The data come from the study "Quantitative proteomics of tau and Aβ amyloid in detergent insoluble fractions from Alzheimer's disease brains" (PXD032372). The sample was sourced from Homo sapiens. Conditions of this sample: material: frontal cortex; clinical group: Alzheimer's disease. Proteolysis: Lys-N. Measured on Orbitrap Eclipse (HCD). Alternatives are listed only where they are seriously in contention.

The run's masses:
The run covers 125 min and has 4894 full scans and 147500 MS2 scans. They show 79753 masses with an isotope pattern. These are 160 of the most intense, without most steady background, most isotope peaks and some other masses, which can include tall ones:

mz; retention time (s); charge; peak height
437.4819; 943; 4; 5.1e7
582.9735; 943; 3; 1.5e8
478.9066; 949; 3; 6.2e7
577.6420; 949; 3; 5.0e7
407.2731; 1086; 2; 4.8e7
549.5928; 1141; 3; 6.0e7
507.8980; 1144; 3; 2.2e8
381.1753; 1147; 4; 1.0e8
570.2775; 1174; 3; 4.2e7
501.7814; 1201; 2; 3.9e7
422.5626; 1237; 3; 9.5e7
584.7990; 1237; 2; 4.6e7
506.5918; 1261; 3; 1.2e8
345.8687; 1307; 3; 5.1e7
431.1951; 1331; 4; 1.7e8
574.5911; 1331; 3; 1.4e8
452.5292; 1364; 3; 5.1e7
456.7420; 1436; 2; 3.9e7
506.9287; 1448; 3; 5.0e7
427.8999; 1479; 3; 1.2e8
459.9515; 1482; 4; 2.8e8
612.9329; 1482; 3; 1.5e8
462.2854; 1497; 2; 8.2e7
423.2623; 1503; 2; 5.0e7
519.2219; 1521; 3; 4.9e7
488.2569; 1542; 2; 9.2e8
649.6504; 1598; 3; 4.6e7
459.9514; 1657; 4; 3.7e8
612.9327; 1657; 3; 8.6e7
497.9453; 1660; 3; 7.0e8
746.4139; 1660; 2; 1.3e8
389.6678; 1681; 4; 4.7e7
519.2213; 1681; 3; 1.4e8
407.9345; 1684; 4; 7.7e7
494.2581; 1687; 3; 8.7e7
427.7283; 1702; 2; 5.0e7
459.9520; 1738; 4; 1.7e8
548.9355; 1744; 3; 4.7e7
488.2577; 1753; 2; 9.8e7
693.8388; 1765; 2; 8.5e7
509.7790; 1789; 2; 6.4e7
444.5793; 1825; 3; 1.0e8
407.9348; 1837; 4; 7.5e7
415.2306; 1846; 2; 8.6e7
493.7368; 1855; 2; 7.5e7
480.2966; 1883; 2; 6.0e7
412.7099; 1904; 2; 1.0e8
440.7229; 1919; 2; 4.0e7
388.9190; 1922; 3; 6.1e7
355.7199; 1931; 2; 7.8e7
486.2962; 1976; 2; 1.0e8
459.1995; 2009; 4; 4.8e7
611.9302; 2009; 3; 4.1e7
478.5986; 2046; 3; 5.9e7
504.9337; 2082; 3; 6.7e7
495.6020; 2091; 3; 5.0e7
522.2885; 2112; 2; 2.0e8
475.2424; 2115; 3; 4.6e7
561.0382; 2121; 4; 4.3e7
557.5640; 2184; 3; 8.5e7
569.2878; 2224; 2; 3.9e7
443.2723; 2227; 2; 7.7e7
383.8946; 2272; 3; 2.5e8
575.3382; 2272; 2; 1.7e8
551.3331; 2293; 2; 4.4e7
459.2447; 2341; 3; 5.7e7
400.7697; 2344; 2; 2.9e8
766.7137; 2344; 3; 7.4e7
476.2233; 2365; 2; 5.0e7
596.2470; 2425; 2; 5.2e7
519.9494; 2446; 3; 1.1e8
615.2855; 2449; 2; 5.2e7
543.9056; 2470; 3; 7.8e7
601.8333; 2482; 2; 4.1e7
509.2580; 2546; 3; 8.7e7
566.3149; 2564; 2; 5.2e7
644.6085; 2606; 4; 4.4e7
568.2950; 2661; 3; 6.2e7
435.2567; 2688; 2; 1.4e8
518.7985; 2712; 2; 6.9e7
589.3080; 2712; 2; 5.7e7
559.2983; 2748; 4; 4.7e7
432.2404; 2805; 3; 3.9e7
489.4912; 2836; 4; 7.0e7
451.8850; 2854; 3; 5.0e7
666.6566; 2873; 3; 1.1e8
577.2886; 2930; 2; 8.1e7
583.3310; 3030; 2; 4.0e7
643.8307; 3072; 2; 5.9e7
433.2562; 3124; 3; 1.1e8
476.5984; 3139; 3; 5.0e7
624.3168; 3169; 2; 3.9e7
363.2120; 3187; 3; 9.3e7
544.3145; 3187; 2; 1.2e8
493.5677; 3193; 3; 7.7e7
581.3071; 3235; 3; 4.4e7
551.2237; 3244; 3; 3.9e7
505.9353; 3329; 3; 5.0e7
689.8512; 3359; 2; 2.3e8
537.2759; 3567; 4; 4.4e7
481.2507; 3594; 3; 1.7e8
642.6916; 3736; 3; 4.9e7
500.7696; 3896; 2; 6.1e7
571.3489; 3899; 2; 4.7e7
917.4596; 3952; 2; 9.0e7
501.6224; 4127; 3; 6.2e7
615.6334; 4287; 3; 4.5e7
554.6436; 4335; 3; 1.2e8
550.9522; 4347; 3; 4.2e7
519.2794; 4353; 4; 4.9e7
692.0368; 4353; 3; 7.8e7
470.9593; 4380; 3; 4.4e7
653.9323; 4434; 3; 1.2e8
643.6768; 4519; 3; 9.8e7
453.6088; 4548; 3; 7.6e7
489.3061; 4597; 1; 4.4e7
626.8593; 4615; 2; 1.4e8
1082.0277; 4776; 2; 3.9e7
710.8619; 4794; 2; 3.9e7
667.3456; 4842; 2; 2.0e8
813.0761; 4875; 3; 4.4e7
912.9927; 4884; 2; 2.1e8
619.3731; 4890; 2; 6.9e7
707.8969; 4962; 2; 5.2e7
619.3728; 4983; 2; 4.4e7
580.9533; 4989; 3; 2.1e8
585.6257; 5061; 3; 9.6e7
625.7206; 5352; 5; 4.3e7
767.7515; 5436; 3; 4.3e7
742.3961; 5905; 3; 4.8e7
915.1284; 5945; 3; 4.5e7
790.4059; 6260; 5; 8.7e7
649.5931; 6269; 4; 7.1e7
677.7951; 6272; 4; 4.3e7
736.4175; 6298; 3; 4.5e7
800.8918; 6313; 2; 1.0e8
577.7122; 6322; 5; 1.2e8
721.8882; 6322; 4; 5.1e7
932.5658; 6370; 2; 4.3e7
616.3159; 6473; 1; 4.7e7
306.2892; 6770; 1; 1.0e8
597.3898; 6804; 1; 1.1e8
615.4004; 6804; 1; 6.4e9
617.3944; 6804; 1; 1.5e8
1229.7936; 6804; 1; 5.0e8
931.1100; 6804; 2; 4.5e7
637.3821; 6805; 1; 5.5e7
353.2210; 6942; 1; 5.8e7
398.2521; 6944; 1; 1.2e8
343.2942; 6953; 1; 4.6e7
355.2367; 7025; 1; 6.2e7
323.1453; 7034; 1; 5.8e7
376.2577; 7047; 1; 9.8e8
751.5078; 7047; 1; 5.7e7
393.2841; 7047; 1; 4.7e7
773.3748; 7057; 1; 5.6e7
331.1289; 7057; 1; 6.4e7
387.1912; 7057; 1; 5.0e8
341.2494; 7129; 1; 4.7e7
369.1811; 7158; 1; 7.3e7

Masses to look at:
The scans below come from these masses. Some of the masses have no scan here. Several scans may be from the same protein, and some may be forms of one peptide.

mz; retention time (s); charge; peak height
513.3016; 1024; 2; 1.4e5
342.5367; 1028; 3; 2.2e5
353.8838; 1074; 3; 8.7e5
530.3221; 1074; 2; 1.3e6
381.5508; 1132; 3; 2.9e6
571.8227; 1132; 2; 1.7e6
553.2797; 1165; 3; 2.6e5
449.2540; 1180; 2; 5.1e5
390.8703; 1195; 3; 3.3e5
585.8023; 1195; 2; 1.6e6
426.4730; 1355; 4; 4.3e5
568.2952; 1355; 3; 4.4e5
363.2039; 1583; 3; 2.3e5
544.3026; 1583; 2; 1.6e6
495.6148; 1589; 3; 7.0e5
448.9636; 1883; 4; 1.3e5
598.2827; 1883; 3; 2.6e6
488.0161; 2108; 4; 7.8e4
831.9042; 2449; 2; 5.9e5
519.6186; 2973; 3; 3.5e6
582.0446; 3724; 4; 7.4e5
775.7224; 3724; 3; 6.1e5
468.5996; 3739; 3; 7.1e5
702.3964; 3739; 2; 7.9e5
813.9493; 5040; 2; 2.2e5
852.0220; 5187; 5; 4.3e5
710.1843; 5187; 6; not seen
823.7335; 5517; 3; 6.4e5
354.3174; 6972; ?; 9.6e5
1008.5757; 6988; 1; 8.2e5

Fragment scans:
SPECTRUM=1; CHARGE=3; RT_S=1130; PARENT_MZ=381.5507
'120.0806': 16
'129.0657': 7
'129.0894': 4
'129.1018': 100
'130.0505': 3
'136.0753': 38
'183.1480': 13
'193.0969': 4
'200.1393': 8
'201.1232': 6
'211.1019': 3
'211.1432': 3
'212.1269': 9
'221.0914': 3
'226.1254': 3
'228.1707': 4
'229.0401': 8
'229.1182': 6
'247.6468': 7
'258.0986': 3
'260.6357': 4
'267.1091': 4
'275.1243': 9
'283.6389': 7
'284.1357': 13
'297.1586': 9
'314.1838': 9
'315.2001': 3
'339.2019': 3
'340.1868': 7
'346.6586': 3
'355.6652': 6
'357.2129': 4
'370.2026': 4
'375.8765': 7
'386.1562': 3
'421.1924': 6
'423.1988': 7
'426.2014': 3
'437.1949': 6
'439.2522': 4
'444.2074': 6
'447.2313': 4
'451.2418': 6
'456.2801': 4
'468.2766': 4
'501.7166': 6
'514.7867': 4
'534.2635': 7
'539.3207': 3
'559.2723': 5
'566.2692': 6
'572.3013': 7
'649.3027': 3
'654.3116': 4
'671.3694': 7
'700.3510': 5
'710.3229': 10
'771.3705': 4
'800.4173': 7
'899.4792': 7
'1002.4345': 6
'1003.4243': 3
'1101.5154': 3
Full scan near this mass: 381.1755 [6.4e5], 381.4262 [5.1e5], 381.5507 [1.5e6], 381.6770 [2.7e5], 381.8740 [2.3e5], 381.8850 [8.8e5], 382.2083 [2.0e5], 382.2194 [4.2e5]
Ion assignments:
mz,ion
315.2001,y3+ +AKP
559.2723,y5+ +ED
228.1707,b2+ +KV
357.2129,b3+ +E
456.2801,b4+ +V
899.4792,b8+
211.1432,b2-NH3+
339.2019,b3-H2O+
340.1868,b3-NH3+
439.2522,b4-NH3+
375.8765,precursor-NH3+++
Call: KVEVKEDAKP
Confidence in the match: 90%

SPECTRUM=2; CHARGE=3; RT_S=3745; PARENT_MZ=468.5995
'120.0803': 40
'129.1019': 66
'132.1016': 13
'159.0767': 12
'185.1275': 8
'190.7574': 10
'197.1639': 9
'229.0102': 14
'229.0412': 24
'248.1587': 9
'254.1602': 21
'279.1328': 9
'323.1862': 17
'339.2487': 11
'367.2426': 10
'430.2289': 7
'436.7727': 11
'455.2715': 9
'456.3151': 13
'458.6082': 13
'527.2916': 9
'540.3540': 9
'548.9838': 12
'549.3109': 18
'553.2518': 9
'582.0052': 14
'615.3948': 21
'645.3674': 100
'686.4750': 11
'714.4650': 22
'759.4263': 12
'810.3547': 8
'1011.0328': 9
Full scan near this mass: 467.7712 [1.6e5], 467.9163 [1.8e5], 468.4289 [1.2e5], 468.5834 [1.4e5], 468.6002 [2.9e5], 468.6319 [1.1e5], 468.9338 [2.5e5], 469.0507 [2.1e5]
Ion assignments:
mz,ion
279.1328,y2+ +PY
645.3674,y5+ +PRL
323.1862,y5++
456.3151,b4+
759.4263,b7+ +TSD
367.2426,internal PRL
Call: KITLTSDPRLPY
Confidence in the match: 90%

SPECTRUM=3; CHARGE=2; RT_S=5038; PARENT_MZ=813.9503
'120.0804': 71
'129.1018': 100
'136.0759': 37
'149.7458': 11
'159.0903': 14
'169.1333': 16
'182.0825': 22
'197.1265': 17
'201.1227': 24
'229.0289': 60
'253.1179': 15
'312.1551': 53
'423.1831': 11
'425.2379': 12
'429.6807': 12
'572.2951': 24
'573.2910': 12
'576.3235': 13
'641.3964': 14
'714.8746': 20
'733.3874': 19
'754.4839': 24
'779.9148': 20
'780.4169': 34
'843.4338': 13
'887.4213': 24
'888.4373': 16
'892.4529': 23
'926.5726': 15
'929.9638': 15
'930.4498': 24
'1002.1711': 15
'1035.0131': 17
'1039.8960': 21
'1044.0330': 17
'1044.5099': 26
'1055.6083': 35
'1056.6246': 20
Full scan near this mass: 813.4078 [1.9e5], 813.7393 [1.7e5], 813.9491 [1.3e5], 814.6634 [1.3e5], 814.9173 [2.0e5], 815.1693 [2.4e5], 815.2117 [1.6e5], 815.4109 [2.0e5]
Ion assignments:
mz,ion
572.2951,y5+
641.3964,b6+
754.4839,b7+ +I
926.5726,b9+ +AT
1055.6083,b10+ +E
Call: KQLSALIATEPVDIE
Confidence in the match: 90%

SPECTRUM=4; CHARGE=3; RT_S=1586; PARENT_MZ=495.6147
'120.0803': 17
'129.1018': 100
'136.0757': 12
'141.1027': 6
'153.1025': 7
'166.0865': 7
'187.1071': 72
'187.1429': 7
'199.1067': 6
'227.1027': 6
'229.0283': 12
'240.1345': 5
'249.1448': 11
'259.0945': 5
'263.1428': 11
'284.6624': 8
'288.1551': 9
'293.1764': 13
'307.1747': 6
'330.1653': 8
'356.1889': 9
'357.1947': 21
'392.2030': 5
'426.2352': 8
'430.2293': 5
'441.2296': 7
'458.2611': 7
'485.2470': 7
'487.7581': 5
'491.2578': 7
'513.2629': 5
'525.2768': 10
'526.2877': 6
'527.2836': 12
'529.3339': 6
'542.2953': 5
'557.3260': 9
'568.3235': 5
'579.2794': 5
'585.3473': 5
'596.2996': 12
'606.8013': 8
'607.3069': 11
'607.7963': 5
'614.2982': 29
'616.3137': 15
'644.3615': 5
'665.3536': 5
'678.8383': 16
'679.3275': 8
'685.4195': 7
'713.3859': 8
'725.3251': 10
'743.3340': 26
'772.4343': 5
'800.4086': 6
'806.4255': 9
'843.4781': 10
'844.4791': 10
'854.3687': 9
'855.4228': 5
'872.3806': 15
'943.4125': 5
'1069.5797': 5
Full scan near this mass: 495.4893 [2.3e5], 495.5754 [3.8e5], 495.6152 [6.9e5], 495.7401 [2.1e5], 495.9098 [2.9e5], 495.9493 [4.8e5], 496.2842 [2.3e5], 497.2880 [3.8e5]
Ion assignments:
mz,ion
187.1071,y2+ +PA
288.1551,y3+ +T
713.3859,y7+
357.1947,y7++
800.4086,y8+ +S
458.2611,b4+
557.3260,b5+ +V
685.4195,b6+ +K
1069.5797,b10+
392.2030,y8-NH3++
441.2296,b4-NH3+
491.2578,b9-NH3++
526.2877,b10-H2O++
529.3339,a5+
330.1653,internal TLD
426.2352,internal PEAK
430.2293,internal DVKS
527.2836,internal PEAKT
Call: KTLDVKSPEAKTPA
Confidence in the match: 99%

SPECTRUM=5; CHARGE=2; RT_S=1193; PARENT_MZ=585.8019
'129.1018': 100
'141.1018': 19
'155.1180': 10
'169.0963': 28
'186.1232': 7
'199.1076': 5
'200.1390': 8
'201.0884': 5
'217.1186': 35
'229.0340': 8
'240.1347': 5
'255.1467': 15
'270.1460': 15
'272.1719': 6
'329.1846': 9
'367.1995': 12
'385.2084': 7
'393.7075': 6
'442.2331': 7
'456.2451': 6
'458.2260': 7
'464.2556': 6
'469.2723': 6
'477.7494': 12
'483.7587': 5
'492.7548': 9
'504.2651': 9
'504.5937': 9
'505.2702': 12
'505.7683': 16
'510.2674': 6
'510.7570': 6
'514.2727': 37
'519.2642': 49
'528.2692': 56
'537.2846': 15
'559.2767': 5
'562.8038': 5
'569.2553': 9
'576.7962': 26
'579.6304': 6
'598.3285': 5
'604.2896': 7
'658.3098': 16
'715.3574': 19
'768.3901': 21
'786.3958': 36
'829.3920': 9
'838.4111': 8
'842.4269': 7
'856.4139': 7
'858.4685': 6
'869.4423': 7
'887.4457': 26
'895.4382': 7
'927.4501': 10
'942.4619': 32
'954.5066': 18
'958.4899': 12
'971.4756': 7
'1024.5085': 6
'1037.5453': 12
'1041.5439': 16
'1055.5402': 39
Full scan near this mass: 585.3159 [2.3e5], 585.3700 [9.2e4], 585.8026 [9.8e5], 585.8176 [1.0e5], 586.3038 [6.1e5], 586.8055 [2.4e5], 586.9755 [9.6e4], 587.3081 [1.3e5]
Ion assignments:
mz,ion
217.1186,y2+ +TP
385.2084,y4+ +PA
456.2451,y5+ +A
842.4269,y8+ +EEK
971.4756,y9+ +E
200.1390,b2+ +KA
329.1846,b3+ +E
458.2260,b4+ +E
715.3574,b6+ +EK
786.3958,b7+ +A
393.7075,b7++
442.2331,b8++ +P
954.5066,b9+ +A
477.7494,b9++
1055.5402,b10+ +T
528.2692,b10++
199.1076,y2-H2O+
270.1460,y3-H2O+
367.1995,y4-H2O+
1024.5085,y10-H2O+
569.2553,b5-H2O+
768.3901,b7-H2O+
1037.5453,b10-H2O+
519.2642,b10-H2O++
576.7962,precursor-H2O++
141.1018,internal AP-CO
169.0963,internal AP
201.0884,internal AE
240.1347,internal APA
Call: KAEEEKAPATP
Confidence in the match: 99%

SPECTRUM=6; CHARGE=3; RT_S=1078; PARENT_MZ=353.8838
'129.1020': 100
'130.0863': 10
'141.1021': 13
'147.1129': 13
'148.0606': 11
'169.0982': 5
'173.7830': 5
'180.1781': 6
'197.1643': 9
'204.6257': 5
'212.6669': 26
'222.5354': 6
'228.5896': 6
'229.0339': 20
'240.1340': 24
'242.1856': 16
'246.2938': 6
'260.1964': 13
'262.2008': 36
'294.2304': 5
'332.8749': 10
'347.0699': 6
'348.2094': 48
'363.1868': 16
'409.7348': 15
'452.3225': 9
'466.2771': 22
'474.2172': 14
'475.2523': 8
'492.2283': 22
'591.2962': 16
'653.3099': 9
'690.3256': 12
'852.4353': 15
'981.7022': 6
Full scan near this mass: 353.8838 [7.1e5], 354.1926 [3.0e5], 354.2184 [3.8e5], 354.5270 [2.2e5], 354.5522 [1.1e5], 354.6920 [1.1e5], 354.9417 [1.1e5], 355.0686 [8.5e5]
Ion assignments:
mz,ion
148.0606,y1+ +E
363.1868,y3+ +KS
492.2283,y4+ +E
591.2962,y5+ +V
409.7348,y7++ +KV
466.2771,y8++ +I
242.1856,b2+ +KI
474.2172,y4-H2O+
452.3225,b4-NH3+
348.2094,precursor-NH3+++
Call: KIKVVEKSE
Confidence in the match: 99%

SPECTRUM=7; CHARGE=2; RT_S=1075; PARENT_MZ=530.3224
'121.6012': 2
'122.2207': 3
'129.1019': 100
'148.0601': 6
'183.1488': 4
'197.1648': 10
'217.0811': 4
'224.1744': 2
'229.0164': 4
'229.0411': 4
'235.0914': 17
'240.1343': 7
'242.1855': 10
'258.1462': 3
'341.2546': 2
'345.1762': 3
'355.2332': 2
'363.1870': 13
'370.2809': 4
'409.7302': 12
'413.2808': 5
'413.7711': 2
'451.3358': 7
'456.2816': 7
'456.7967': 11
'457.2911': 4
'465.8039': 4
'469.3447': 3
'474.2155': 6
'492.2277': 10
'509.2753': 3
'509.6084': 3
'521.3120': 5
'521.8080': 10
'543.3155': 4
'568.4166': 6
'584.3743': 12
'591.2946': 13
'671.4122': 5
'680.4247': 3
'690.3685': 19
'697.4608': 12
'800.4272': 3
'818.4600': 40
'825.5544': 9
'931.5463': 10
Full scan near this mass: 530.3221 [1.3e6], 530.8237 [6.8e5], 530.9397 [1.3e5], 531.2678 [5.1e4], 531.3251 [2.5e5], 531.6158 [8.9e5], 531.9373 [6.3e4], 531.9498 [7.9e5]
Same neutral mass as scan 6, at another charge and at about the same time. The peaks in common include scan 6's b2+, y1+, y3+, y4+, y5+ and y7++.
Ion assignments:
mz,ion
148.0601,y1+ +E
235.0914,y2+ +S
363.1870,y3+ +K
492.2277,y4+ +E
591.2946,y5+ +V
690.3685,y6+ +V
818.4600,y7+ +K
409.7302,y7++
931.5463,y8+ +I
242.1855,b2+ +KI
370.2809,b3+ +K
469.3447,b4+ +V
568.4166,b5+ +V
697.4608,b6+ +E
825.5544,b7+ +K
413.2808,b7++
456.7967,b8++ +S
217.0811,y2-H2O+
345.1762,y3-H2O+
474.2155,y4-H2O+
224.1744,b2-H2O+
451.3358,b4-H2O+
521.3120,precursor-H2O++
521.8080,precursor-NH3++
240.1343,internal EK-H2O
258.1462,internal EK
341.2546,internal IKV
456.2816,internal KVVE
Call: KIKVVEKSE
Confidence in the match: 99%

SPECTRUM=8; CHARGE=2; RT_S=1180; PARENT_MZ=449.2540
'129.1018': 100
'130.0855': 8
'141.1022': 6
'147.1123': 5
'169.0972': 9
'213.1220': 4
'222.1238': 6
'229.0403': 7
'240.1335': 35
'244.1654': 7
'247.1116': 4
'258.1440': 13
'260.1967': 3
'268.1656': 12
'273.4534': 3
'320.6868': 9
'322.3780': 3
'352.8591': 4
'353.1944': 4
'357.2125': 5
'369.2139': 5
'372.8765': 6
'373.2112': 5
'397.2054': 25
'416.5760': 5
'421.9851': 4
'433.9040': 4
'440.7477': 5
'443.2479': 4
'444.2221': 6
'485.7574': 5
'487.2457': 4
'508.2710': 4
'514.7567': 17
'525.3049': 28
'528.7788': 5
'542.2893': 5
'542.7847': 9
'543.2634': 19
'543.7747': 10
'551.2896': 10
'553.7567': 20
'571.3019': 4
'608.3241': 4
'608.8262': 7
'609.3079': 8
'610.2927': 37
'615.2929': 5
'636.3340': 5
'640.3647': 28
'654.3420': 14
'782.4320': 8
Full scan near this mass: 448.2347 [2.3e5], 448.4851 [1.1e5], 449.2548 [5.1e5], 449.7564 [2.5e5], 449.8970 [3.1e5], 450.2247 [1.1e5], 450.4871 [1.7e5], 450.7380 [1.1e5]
Ion assignments:
mz,ion
244.1654,y2+ +KP
373.2112,y3+ +E
640.3647,y6+ +PAV
320.6868,y6++
258.1440,b2+ +KE
525.3049,b5+ +PAV
654.3420,b6+ +E
782.4320,b7+ +K
240.1335,b2-H2O+
508.2710,b5-NH3+
636.3340,b6-H2O+
440.7477,precursor-NH3++
268.1656,internal PAV
357.2125,internal VEK
397.2054,internal EPAV
Call: KEPAVEKP
Confidence in the match: 98%

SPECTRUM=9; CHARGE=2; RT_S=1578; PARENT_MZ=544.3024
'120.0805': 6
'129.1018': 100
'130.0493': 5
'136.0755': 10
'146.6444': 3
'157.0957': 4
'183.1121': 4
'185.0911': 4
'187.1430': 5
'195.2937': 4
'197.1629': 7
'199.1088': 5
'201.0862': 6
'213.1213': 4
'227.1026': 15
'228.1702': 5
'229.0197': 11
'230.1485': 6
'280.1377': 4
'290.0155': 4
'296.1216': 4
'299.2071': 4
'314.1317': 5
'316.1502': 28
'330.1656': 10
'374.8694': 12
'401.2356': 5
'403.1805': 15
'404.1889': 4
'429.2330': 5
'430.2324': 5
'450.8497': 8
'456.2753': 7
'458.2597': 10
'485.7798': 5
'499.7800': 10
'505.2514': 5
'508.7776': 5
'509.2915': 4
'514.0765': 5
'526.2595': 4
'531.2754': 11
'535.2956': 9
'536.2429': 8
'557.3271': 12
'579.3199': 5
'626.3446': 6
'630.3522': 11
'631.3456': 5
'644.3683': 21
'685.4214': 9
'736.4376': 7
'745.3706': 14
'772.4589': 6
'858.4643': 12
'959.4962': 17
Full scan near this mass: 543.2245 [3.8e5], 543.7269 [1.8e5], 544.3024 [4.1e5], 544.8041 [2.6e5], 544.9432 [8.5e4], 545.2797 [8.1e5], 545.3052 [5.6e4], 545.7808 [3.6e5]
Relative to scan 4, the neutral mass is about 397.23 Da lighter. The peaks in common include scan 4's b4+, b5+ and b6+. Shifted by that mass: scan 4's y7+ to 316.1502 (y3+ here), y8+ to 403.1805 (y4+ here).
Ion assignments:
mz,ion
316.1502,y3+ +PEA
403.1805,y4+ +S
531.2754,y5+ +K
630.3522,y6+ +V
745.3706,y7+ +D
858.4643,y8+ +L
959.4962,y9+ +T
230.1485,b2+ +KT
458.2597,b4+ +LD
557.3271,b5+ +V
685.4214,b6+ +K
772.4589,b7+ +S
499.7800,b9++ +PE
201.0862,y2-H2O+
213.1213,b2-NH3+
535.2956,precursor-H2O++
296.1216,internal SPE-H2O
314.1317,internal SPE
330.1656,internal TLD
429.2330,internal TLDV
Call: KTLDVKSPEA
Confidence in the match: 99%

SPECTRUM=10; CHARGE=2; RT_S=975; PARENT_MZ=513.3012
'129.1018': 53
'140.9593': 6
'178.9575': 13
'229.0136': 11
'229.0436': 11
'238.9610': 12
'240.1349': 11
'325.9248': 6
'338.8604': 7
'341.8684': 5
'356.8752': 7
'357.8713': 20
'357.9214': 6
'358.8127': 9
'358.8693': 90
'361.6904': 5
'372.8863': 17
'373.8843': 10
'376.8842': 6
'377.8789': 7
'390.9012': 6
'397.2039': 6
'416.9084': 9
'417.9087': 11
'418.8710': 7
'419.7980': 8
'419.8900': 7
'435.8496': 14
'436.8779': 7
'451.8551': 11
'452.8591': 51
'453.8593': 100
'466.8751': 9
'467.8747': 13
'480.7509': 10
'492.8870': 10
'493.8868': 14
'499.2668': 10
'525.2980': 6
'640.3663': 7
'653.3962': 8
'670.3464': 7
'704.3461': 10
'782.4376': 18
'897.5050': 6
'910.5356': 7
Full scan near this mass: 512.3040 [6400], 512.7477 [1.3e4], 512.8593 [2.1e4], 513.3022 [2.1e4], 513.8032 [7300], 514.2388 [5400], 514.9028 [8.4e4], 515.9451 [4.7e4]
Against scan 8, the neutral mass is about 128.09 Da heavier. Shared peaks include scan 8's y6+. Shifted by that mass: scan 8's b5+ to 653.3962 (b6+ here), b6+ to 782.4376 (b7+ here), b7+ to 910.5356 (b8+ here).
Ion assignments:
mz,ion
640.3663,y6+
897.5050,y8+ +KE
653.3962,b6+
782.4376,b7+ +E
910.5356,b8+ +K
525.2980,y5-H2O+
Call: KKEPAVEKP
Confidence in the match: 90%

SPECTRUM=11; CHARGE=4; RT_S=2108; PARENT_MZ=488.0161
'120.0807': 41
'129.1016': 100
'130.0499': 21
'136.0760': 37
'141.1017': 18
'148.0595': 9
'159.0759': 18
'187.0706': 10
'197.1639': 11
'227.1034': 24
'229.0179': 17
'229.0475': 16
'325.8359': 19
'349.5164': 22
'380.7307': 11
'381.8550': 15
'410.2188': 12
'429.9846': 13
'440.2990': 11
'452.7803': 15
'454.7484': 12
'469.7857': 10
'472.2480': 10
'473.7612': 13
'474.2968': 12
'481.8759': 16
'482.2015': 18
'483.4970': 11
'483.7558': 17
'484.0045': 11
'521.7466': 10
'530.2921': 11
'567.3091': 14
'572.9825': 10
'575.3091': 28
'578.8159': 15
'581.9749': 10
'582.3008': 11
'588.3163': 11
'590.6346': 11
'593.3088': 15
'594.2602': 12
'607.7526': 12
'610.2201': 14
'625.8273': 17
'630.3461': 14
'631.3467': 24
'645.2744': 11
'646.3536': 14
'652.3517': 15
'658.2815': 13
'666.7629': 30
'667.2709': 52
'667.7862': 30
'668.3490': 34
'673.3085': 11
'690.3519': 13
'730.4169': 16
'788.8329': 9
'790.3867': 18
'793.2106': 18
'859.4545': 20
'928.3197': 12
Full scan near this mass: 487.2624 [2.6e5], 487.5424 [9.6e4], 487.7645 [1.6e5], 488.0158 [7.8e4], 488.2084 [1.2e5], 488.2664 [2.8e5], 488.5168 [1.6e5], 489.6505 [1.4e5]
Ion assignments:
mz,ion
575.3091,y5+
646.3536,y6+ +A
625.8273,y11++
690.3519,y12++ +E
790.3867,y14++ +EA
578.8159,b10++
652.3517,b11++ +F
483.7558,precursor-NH3++++
120.0807,immonium F
484.0045,precursor-NH3++++ 13C
Call: KLKEAETRAEFAERTVA
Confidence in the match: 90%

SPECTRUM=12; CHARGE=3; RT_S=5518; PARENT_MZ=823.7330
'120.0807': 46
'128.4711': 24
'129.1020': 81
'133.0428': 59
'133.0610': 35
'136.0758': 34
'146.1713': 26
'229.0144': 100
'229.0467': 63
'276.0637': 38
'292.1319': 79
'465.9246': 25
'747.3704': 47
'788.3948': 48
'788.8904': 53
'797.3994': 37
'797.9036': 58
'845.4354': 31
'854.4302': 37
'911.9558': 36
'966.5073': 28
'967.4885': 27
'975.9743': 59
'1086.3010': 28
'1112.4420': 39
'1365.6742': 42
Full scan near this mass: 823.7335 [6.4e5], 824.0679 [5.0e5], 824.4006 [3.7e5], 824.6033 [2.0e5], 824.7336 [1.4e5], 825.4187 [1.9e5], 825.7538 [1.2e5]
Ion assignments:
mz,ion
292.1319,y2+ +C[+57.0215]I
1365.6742,b12+
747.3704,b13++ +Q
797.9036,b14++ +T
854.4302,b15++ +L
975.9743,b17++ +NE
788.8904,b14-H2O++
845.4354,b15-H2O++
133.0428,immonium C(cam)
Call: KEEN[+0.9840]VGLHQTLDQTLNELNC[+57.0215]I
Confidence in the match: 55%
Not ruled out: KEENVGLHQ[+0.9840]TLDQTLNELNC[+57.0215]I, 20%; something unlisted, 25%
Localization is not certain.

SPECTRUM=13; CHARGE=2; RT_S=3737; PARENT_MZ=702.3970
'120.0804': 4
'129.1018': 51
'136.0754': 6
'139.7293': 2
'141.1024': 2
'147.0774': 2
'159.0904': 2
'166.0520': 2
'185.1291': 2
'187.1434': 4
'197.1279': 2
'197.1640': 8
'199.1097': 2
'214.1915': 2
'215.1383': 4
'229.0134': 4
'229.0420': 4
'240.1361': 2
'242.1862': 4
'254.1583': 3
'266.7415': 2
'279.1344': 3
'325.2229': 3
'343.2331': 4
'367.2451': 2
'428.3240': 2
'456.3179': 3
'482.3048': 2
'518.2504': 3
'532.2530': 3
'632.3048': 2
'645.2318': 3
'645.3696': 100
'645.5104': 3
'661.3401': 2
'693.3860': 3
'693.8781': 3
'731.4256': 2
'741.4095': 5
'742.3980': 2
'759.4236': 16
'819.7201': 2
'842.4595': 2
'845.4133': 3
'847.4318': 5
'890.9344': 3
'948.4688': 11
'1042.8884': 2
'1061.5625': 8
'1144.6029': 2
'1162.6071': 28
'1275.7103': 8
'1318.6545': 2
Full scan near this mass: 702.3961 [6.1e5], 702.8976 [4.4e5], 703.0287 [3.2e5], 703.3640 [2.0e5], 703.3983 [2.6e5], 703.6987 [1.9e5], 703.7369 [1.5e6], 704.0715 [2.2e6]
Same neutral mass as scan 2, in a different charge state and at about the same time. Recurring here: that scan's b4+, b7+, y2+ and y5+.
Ion assignments:
mz,ion
279.1344,y2+ +PY
645.3696,y5+ +PRL
847.4318,y7+ +SD
948.4688,y8+ +T
1061.5625,y9+ +L
1162.6071,y10+ +T
242.1862,b2+ +KI
343.2331,b3+ +T
456.3179,b4+ +L
759.4236,b7+ +TSD
1144.6029,y10-H2O+
325.2229,b3-H2O+
741.4095,b7-H2O+
742.3980,b7-NH3+
214.1915,a2+
428.3240,a4+
731.4256,a7+
693.3860,precursor-H2O++
693.8781,precursor-NH3++
187.1434,internal IT-CO
197.1279,internal IT-H2O
215.1383,internal IT
367.2451,internal PRL
136.0754,immonium Y
Call: KITLTSDPRLPY
Confidence in the match: 99%

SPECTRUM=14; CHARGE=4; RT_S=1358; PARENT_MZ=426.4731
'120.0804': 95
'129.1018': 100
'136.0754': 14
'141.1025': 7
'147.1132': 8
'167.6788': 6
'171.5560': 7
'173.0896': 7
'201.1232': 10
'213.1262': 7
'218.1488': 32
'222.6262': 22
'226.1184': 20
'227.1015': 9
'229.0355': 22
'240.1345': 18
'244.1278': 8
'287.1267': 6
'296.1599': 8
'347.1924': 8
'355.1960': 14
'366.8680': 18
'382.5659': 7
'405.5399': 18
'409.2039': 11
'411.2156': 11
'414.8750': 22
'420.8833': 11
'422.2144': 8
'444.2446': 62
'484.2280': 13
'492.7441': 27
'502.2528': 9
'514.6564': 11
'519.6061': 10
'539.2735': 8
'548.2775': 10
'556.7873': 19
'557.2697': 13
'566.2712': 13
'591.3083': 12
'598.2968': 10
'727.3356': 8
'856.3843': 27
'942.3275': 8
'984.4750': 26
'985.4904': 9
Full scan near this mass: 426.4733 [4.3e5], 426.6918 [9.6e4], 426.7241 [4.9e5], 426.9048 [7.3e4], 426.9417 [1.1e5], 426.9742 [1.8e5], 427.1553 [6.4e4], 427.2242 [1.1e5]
Ion assignments:
mz,ion
218.1488,y2+ +KA
347.1924,y3+ +E
444.2446,y4+ +P
222.6262,y4++
591.3083,y5+ +F
296.1599,y5++
984.4750,b9+
492.7441,b9++
556.7873,b10++ +K
201.1232,y2-NH3+
409.2039,y7-NH3++
985.4904,y9-NH3+
240.1345,b2-H2O+
484.2280,b9-NH3++
548.2775,b10-NH3++
422.2144,precursor-NH3++++
227.1015,internal PE
244.1278,internal DK
355.1960,internal PEK
120.0804,immonium F
Call: KEEARSPADKFPEKA
Confidence in the match: 90%

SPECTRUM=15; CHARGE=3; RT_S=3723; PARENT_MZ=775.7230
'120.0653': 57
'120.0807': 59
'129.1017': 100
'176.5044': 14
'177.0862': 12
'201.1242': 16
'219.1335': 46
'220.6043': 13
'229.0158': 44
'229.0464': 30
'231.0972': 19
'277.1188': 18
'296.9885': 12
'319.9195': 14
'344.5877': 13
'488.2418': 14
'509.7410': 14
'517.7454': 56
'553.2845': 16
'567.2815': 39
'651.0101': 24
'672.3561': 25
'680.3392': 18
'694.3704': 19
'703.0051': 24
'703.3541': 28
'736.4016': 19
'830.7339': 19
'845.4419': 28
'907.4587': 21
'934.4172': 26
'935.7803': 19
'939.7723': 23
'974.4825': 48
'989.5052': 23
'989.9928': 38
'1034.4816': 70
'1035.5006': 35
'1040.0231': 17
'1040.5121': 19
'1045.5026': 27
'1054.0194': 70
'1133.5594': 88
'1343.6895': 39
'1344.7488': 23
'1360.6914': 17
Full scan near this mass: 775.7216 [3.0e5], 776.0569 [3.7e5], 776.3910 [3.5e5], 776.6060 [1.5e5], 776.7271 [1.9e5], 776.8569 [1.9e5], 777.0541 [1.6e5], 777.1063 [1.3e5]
Ion assignments:
mz,ion
120.0653,y1+ +T
219.1335,y2+ +V
1034.4816,b9+
517.7454,b9++
1133.5594,b10+ +V
567.2815,b10++
1343.6895,b12+ +PL
672.3561,b12++
736.4016,b13++ +K
989.5052,b17++
1054.0194,b18++ +E
201.1242,y2-H2O+
907.4587,b16-NH3++
1045.5026,b18-NH3++
231.0972,internal TE
277.1188,internal FE
120.0807,immonium F
Call: KAAFERESDVPLKTEEFEVT
Confidence in the match: 90%

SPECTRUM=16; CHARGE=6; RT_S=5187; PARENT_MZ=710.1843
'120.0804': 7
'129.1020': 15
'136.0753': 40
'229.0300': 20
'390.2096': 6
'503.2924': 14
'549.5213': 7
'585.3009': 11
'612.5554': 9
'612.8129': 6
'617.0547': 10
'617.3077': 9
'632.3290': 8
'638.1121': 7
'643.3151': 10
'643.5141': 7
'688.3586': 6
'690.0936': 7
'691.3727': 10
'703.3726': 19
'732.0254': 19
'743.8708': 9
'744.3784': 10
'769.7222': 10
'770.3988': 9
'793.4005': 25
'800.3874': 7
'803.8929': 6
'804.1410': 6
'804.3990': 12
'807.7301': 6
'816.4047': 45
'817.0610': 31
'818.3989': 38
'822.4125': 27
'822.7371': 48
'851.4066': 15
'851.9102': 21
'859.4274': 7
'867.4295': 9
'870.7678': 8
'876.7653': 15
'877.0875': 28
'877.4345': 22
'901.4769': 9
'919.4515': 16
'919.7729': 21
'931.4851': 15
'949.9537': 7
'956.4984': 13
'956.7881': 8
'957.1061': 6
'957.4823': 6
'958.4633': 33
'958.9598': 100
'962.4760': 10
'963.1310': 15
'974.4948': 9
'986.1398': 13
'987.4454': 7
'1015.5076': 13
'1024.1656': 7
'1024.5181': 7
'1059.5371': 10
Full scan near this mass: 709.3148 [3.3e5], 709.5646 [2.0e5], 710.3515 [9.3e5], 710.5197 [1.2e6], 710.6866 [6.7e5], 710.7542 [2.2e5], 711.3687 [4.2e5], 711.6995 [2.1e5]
Ion assignments:
mz,ion
390.2096,y3+ +RNT
503.2924,y4+ +L
632.3290,y5+ +E
703.3726,y6+ +A
818.3989,y7+ +D
931.4851,y8+ +L
1059.5371,y9+ +Q
732.0254,b18+++
769.7222,b19+++ +I
793.4005,b20+++ +A
822.4125,b21+++ +S
876.7653,b22+++ +Y
919.4515,b23+++ +Q
962.4760,b24+++ +E
986.1398,b25+++ +A
800.3874,y7-H2O+
585.3009,y10-H2O++
136.0753,immonium Y
Call: KDSLERQRSELEDRHQADIASYQEAIQQLDAELRNT
Confidence in the match: 90%

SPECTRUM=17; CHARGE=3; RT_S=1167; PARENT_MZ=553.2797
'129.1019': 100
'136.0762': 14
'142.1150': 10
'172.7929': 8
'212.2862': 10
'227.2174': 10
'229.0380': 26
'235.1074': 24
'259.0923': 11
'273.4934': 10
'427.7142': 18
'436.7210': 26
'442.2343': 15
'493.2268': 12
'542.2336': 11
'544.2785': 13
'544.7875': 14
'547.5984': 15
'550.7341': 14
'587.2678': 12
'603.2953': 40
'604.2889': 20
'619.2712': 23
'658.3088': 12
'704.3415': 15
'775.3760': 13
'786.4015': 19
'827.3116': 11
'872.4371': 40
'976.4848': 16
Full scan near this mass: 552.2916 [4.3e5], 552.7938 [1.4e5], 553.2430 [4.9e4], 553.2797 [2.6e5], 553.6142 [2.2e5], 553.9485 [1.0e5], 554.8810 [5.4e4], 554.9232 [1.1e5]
Against scan 5, the neutral mass is about 487.23 Da heavier. Shared peaks include scan 5's b7+ and b8++. Shifted by that mass: that scan's y2+ to 704.3415 (y6+ here), y4+ to 872.4371 (y8+ here).
Ion assignments:
mz,ion
603.2953,y5+
704.3415,y6+ +T
775.3760,y7+ +A
872.4371,y8+ +P
436.7210,y8++
587.2678,b5+
786.4015,b7+ +KA
442.2343,b8++ +P
259.0923,y2-H2O+
427.7142,y8-H2O++
547.5984,precursor-NH3+++
Call: KAEEEKAPATPKTEE
Confidence in the match: 90%

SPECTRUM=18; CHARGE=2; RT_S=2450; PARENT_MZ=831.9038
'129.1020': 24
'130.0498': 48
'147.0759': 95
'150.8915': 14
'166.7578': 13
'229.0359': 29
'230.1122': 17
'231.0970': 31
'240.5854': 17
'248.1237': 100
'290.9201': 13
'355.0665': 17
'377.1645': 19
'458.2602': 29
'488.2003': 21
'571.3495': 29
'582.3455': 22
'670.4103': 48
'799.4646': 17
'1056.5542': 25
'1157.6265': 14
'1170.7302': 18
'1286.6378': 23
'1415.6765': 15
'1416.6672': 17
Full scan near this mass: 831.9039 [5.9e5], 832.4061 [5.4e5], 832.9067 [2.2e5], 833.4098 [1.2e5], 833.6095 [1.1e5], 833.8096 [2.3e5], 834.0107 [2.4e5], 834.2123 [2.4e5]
Ion assignments:
mz,ion
147.0759,y1+ +Q
248.1237,y2+ +T
377.1645,y3+ +E
458.2602,b4+
571.3495,b5+ +I
670.4103,b6+ +V
799.4646,b7+ +E
1056.5542,b9+ +EQ
1286.6378,b11+ +TE
1415.6765,b12+ +E
130.0498,y1-NH3+
230.1122,y2-H2O+
231.0970,y2-NH3+
488.2003,y4-H2O+
Call: KETVIVEEQTEETQ
Confidence in the match: 99%

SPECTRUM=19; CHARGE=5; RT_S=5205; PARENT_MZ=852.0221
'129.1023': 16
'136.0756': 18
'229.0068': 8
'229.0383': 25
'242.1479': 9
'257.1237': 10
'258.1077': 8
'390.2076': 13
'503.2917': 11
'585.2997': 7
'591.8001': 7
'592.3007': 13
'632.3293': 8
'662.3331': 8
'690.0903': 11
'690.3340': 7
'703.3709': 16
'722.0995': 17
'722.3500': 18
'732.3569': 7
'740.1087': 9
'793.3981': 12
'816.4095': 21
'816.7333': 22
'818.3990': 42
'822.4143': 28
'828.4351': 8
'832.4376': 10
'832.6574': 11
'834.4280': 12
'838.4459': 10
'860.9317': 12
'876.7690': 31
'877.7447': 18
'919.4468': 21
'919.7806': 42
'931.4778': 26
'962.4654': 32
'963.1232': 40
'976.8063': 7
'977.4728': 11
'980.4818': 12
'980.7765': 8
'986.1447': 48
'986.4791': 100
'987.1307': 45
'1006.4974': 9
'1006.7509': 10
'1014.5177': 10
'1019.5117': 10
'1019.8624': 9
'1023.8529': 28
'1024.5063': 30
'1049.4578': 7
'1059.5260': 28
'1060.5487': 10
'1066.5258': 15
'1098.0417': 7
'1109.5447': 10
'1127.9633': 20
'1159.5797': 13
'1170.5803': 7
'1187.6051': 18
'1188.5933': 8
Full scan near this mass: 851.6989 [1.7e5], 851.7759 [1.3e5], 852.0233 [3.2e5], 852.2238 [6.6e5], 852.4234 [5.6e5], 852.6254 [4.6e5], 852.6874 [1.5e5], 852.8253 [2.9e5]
Same neutral mass as scan 16, in a different charge state and at about the same time. Shared peaks include scan 16's b25+++, y3+, y4+, y5+, y6+, y7+, y8+ and y9+.
Ion assignments:
mz,ion
390.2076,y3+ +RNT
503.2917,y4+ +L
632.3293,y5+ +E
703.3709,y6+ +A
818.3990,y7+ +D
931.4778,y8+ +L
1059.5260,y9+ +Q
1187.6051,y10+ +Q
793.3981,b20+++
822.4143,b21+++ +S
876.7690,b22+++ +Y
919.4468,b23+++ +Q
962.4654,b24+++ +E
986.1447,b25+++ +A
1023.8529,b26+++ +I
1066.5258,b27+++ +Q
1170.5803,y10-NH3+
585.2997,y10-H2O++
136.0756,immonium Y
919.7806,b23+++ 13C
986.4791,b25+++ 13C
Call: KDSLERQRSELEDRHQADIASYQEAIQQLDAELRNT
Confidence in the match: 90%

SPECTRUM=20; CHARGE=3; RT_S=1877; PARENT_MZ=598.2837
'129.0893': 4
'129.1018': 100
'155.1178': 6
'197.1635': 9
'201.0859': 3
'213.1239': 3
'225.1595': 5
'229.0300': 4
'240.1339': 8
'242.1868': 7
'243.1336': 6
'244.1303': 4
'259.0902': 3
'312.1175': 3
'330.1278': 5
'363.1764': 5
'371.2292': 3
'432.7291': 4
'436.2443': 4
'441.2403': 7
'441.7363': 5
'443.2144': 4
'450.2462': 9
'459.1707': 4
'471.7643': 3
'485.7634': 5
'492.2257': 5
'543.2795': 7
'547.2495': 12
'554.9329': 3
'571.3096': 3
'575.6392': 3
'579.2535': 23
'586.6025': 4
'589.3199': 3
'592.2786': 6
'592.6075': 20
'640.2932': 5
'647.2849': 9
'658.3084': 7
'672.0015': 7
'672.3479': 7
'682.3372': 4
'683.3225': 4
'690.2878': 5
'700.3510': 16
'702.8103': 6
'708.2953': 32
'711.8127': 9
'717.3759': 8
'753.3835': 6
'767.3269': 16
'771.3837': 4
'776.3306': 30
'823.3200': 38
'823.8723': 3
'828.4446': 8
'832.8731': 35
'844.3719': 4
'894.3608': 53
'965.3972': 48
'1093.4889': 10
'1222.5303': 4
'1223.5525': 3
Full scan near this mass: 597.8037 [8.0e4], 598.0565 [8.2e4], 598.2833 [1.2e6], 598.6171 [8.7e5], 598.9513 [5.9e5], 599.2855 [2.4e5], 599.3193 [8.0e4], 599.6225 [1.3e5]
Ion assignments:
mz,ion
363.1764,y3+ +RGM
492.2257,y4+ +E
579.2535,y5+ +S
708.2953,y6+ +E
823.3200,y7+ +D
894.3608,y8+ +A
965.3972,y9+ +A
1093.4889,y10+ +K
547.2495,y10++
1222.5303,y11+ +E
647.2849,y12++ +A
711.8127,y13++ +E
776.3306,y14++ +E
832.8731,y15++ +L
242.1868,b2+ +KL
371.2292,b3+ +E
571.3096,b5+ +EA
700.3510,b6+ +E
828.4446,b7+ +K
450.2462,b8++ +A
485.7634,b9++ +A
543.2795,b10++ +D
690.2878,y6-H2O+
702.8103,y13-H2O++
767.3269,y14-H2O++
823.8723,y15-H2O++
225.1595,b2-NH3+
682.3372,b6-H2O+
683.3225,b6-NH3+
441.2403,b8-H2O++
441.7363,b8-NH3++
592.2786,precursor-H2O+++
592.6075,precursor-NH3+++
201.0859,internal EA
243.1336,internal LE
259.0902,internal EE
312.1175,internal EEA-H2O
330.1278,internal EEA
443.2144,internal LEEA
459.1707,internal EEAE
Call: KLEEAEKAADESERGM
Confidence in the match: 99%

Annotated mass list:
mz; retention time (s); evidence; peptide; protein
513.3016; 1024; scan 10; KKEPAVEKP; NEFH
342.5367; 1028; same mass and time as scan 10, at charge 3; KKEPAVEKP; NEFH
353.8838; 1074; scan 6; KIKVVEKSE; NEFH
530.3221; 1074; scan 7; KIKVVEKSE; NEFH
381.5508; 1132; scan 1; KVEVKEDAKP; NEFH
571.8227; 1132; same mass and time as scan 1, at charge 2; KVEVKEDAKP; NEFH
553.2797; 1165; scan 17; KAEEEKAPATPKTEE; NEFH
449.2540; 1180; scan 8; KEPAVEKP; NEFH
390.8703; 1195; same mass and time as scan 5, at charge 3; KAEEEKAPATP; NEFH
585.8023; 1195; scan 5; KAEEEKAPATP; NEFH
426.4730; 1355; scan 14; KEEARSPADKFPEKA; NEFH
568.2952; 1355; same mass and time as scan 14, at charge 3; KEEARSPADKFPEKA; NEFH
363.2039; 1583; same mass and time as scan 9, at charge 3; KTLDVKSPEA; NEFH
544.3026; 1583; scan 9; KTLDVKSPEA; NEFH
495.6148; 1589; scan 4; KTLDVKSPEAKTPA; NEFH
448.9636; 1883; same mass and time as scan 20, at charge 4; KLEEAEKAADESERGM; TPM4 (or a close relative)
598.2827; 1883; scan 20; KLEEAEKAADESERGM; TPM4 (or a close relative)
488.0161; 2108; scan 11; KLKEAETRAEFAERTVA; TPM4
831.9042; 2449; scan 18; KETVIVEEQTEETQ; NEFH
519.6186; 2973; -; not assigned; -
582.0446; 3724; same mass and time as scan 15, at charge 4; KAAFERESDVPLKTEEFEVT; MYDGF
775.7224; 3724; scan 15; KAAFERESDVPLKTEEFEVT; MYDGF
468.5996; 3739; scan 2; KITLTSDPRLPY; UFM1
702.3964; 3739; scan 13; KITLTSDPRLPY; UFM1
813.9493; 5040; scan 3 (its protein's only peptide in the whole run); KQLSALIATEPVDIE; CCDC91 (rests on one peptide)
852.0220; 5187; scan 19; KDSLERQRSELEDRHQADIASYQEAIQQLDAELRNT; NEFH
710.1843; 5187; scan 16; KDSLERQRSELEDRHQADIASYQEAIQQLDAELRNT; NEFH
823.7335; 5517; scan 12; KEEN[+0.9840]VGLHQTLDQTLNELNC[+57.0215]I (uncertain); TPM4, if the peptide is right
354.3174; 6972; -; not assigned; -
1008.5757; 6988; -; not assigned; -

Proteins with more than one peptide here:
- Scans 1, 4, 5, 6, 7, 8, 9, 10, 14, 16, 17, 18 and 19: 11 peptides of Neurofilament heavy polypeptide (NEFH, P12036). These scans cover residues 339-374, 443-465, 757-785, 841-855, 877-885 and 913-922 of its 1020 residues.
- Scans 11 and 20: 2 peptides of Tropomyosin alpha-4 chain (TPM4, P67936). These scans cover residues 76-91 and 195-211 of its 248 residues. 1 of the peptides could also come from a close relative. Scan 12 may belong here too.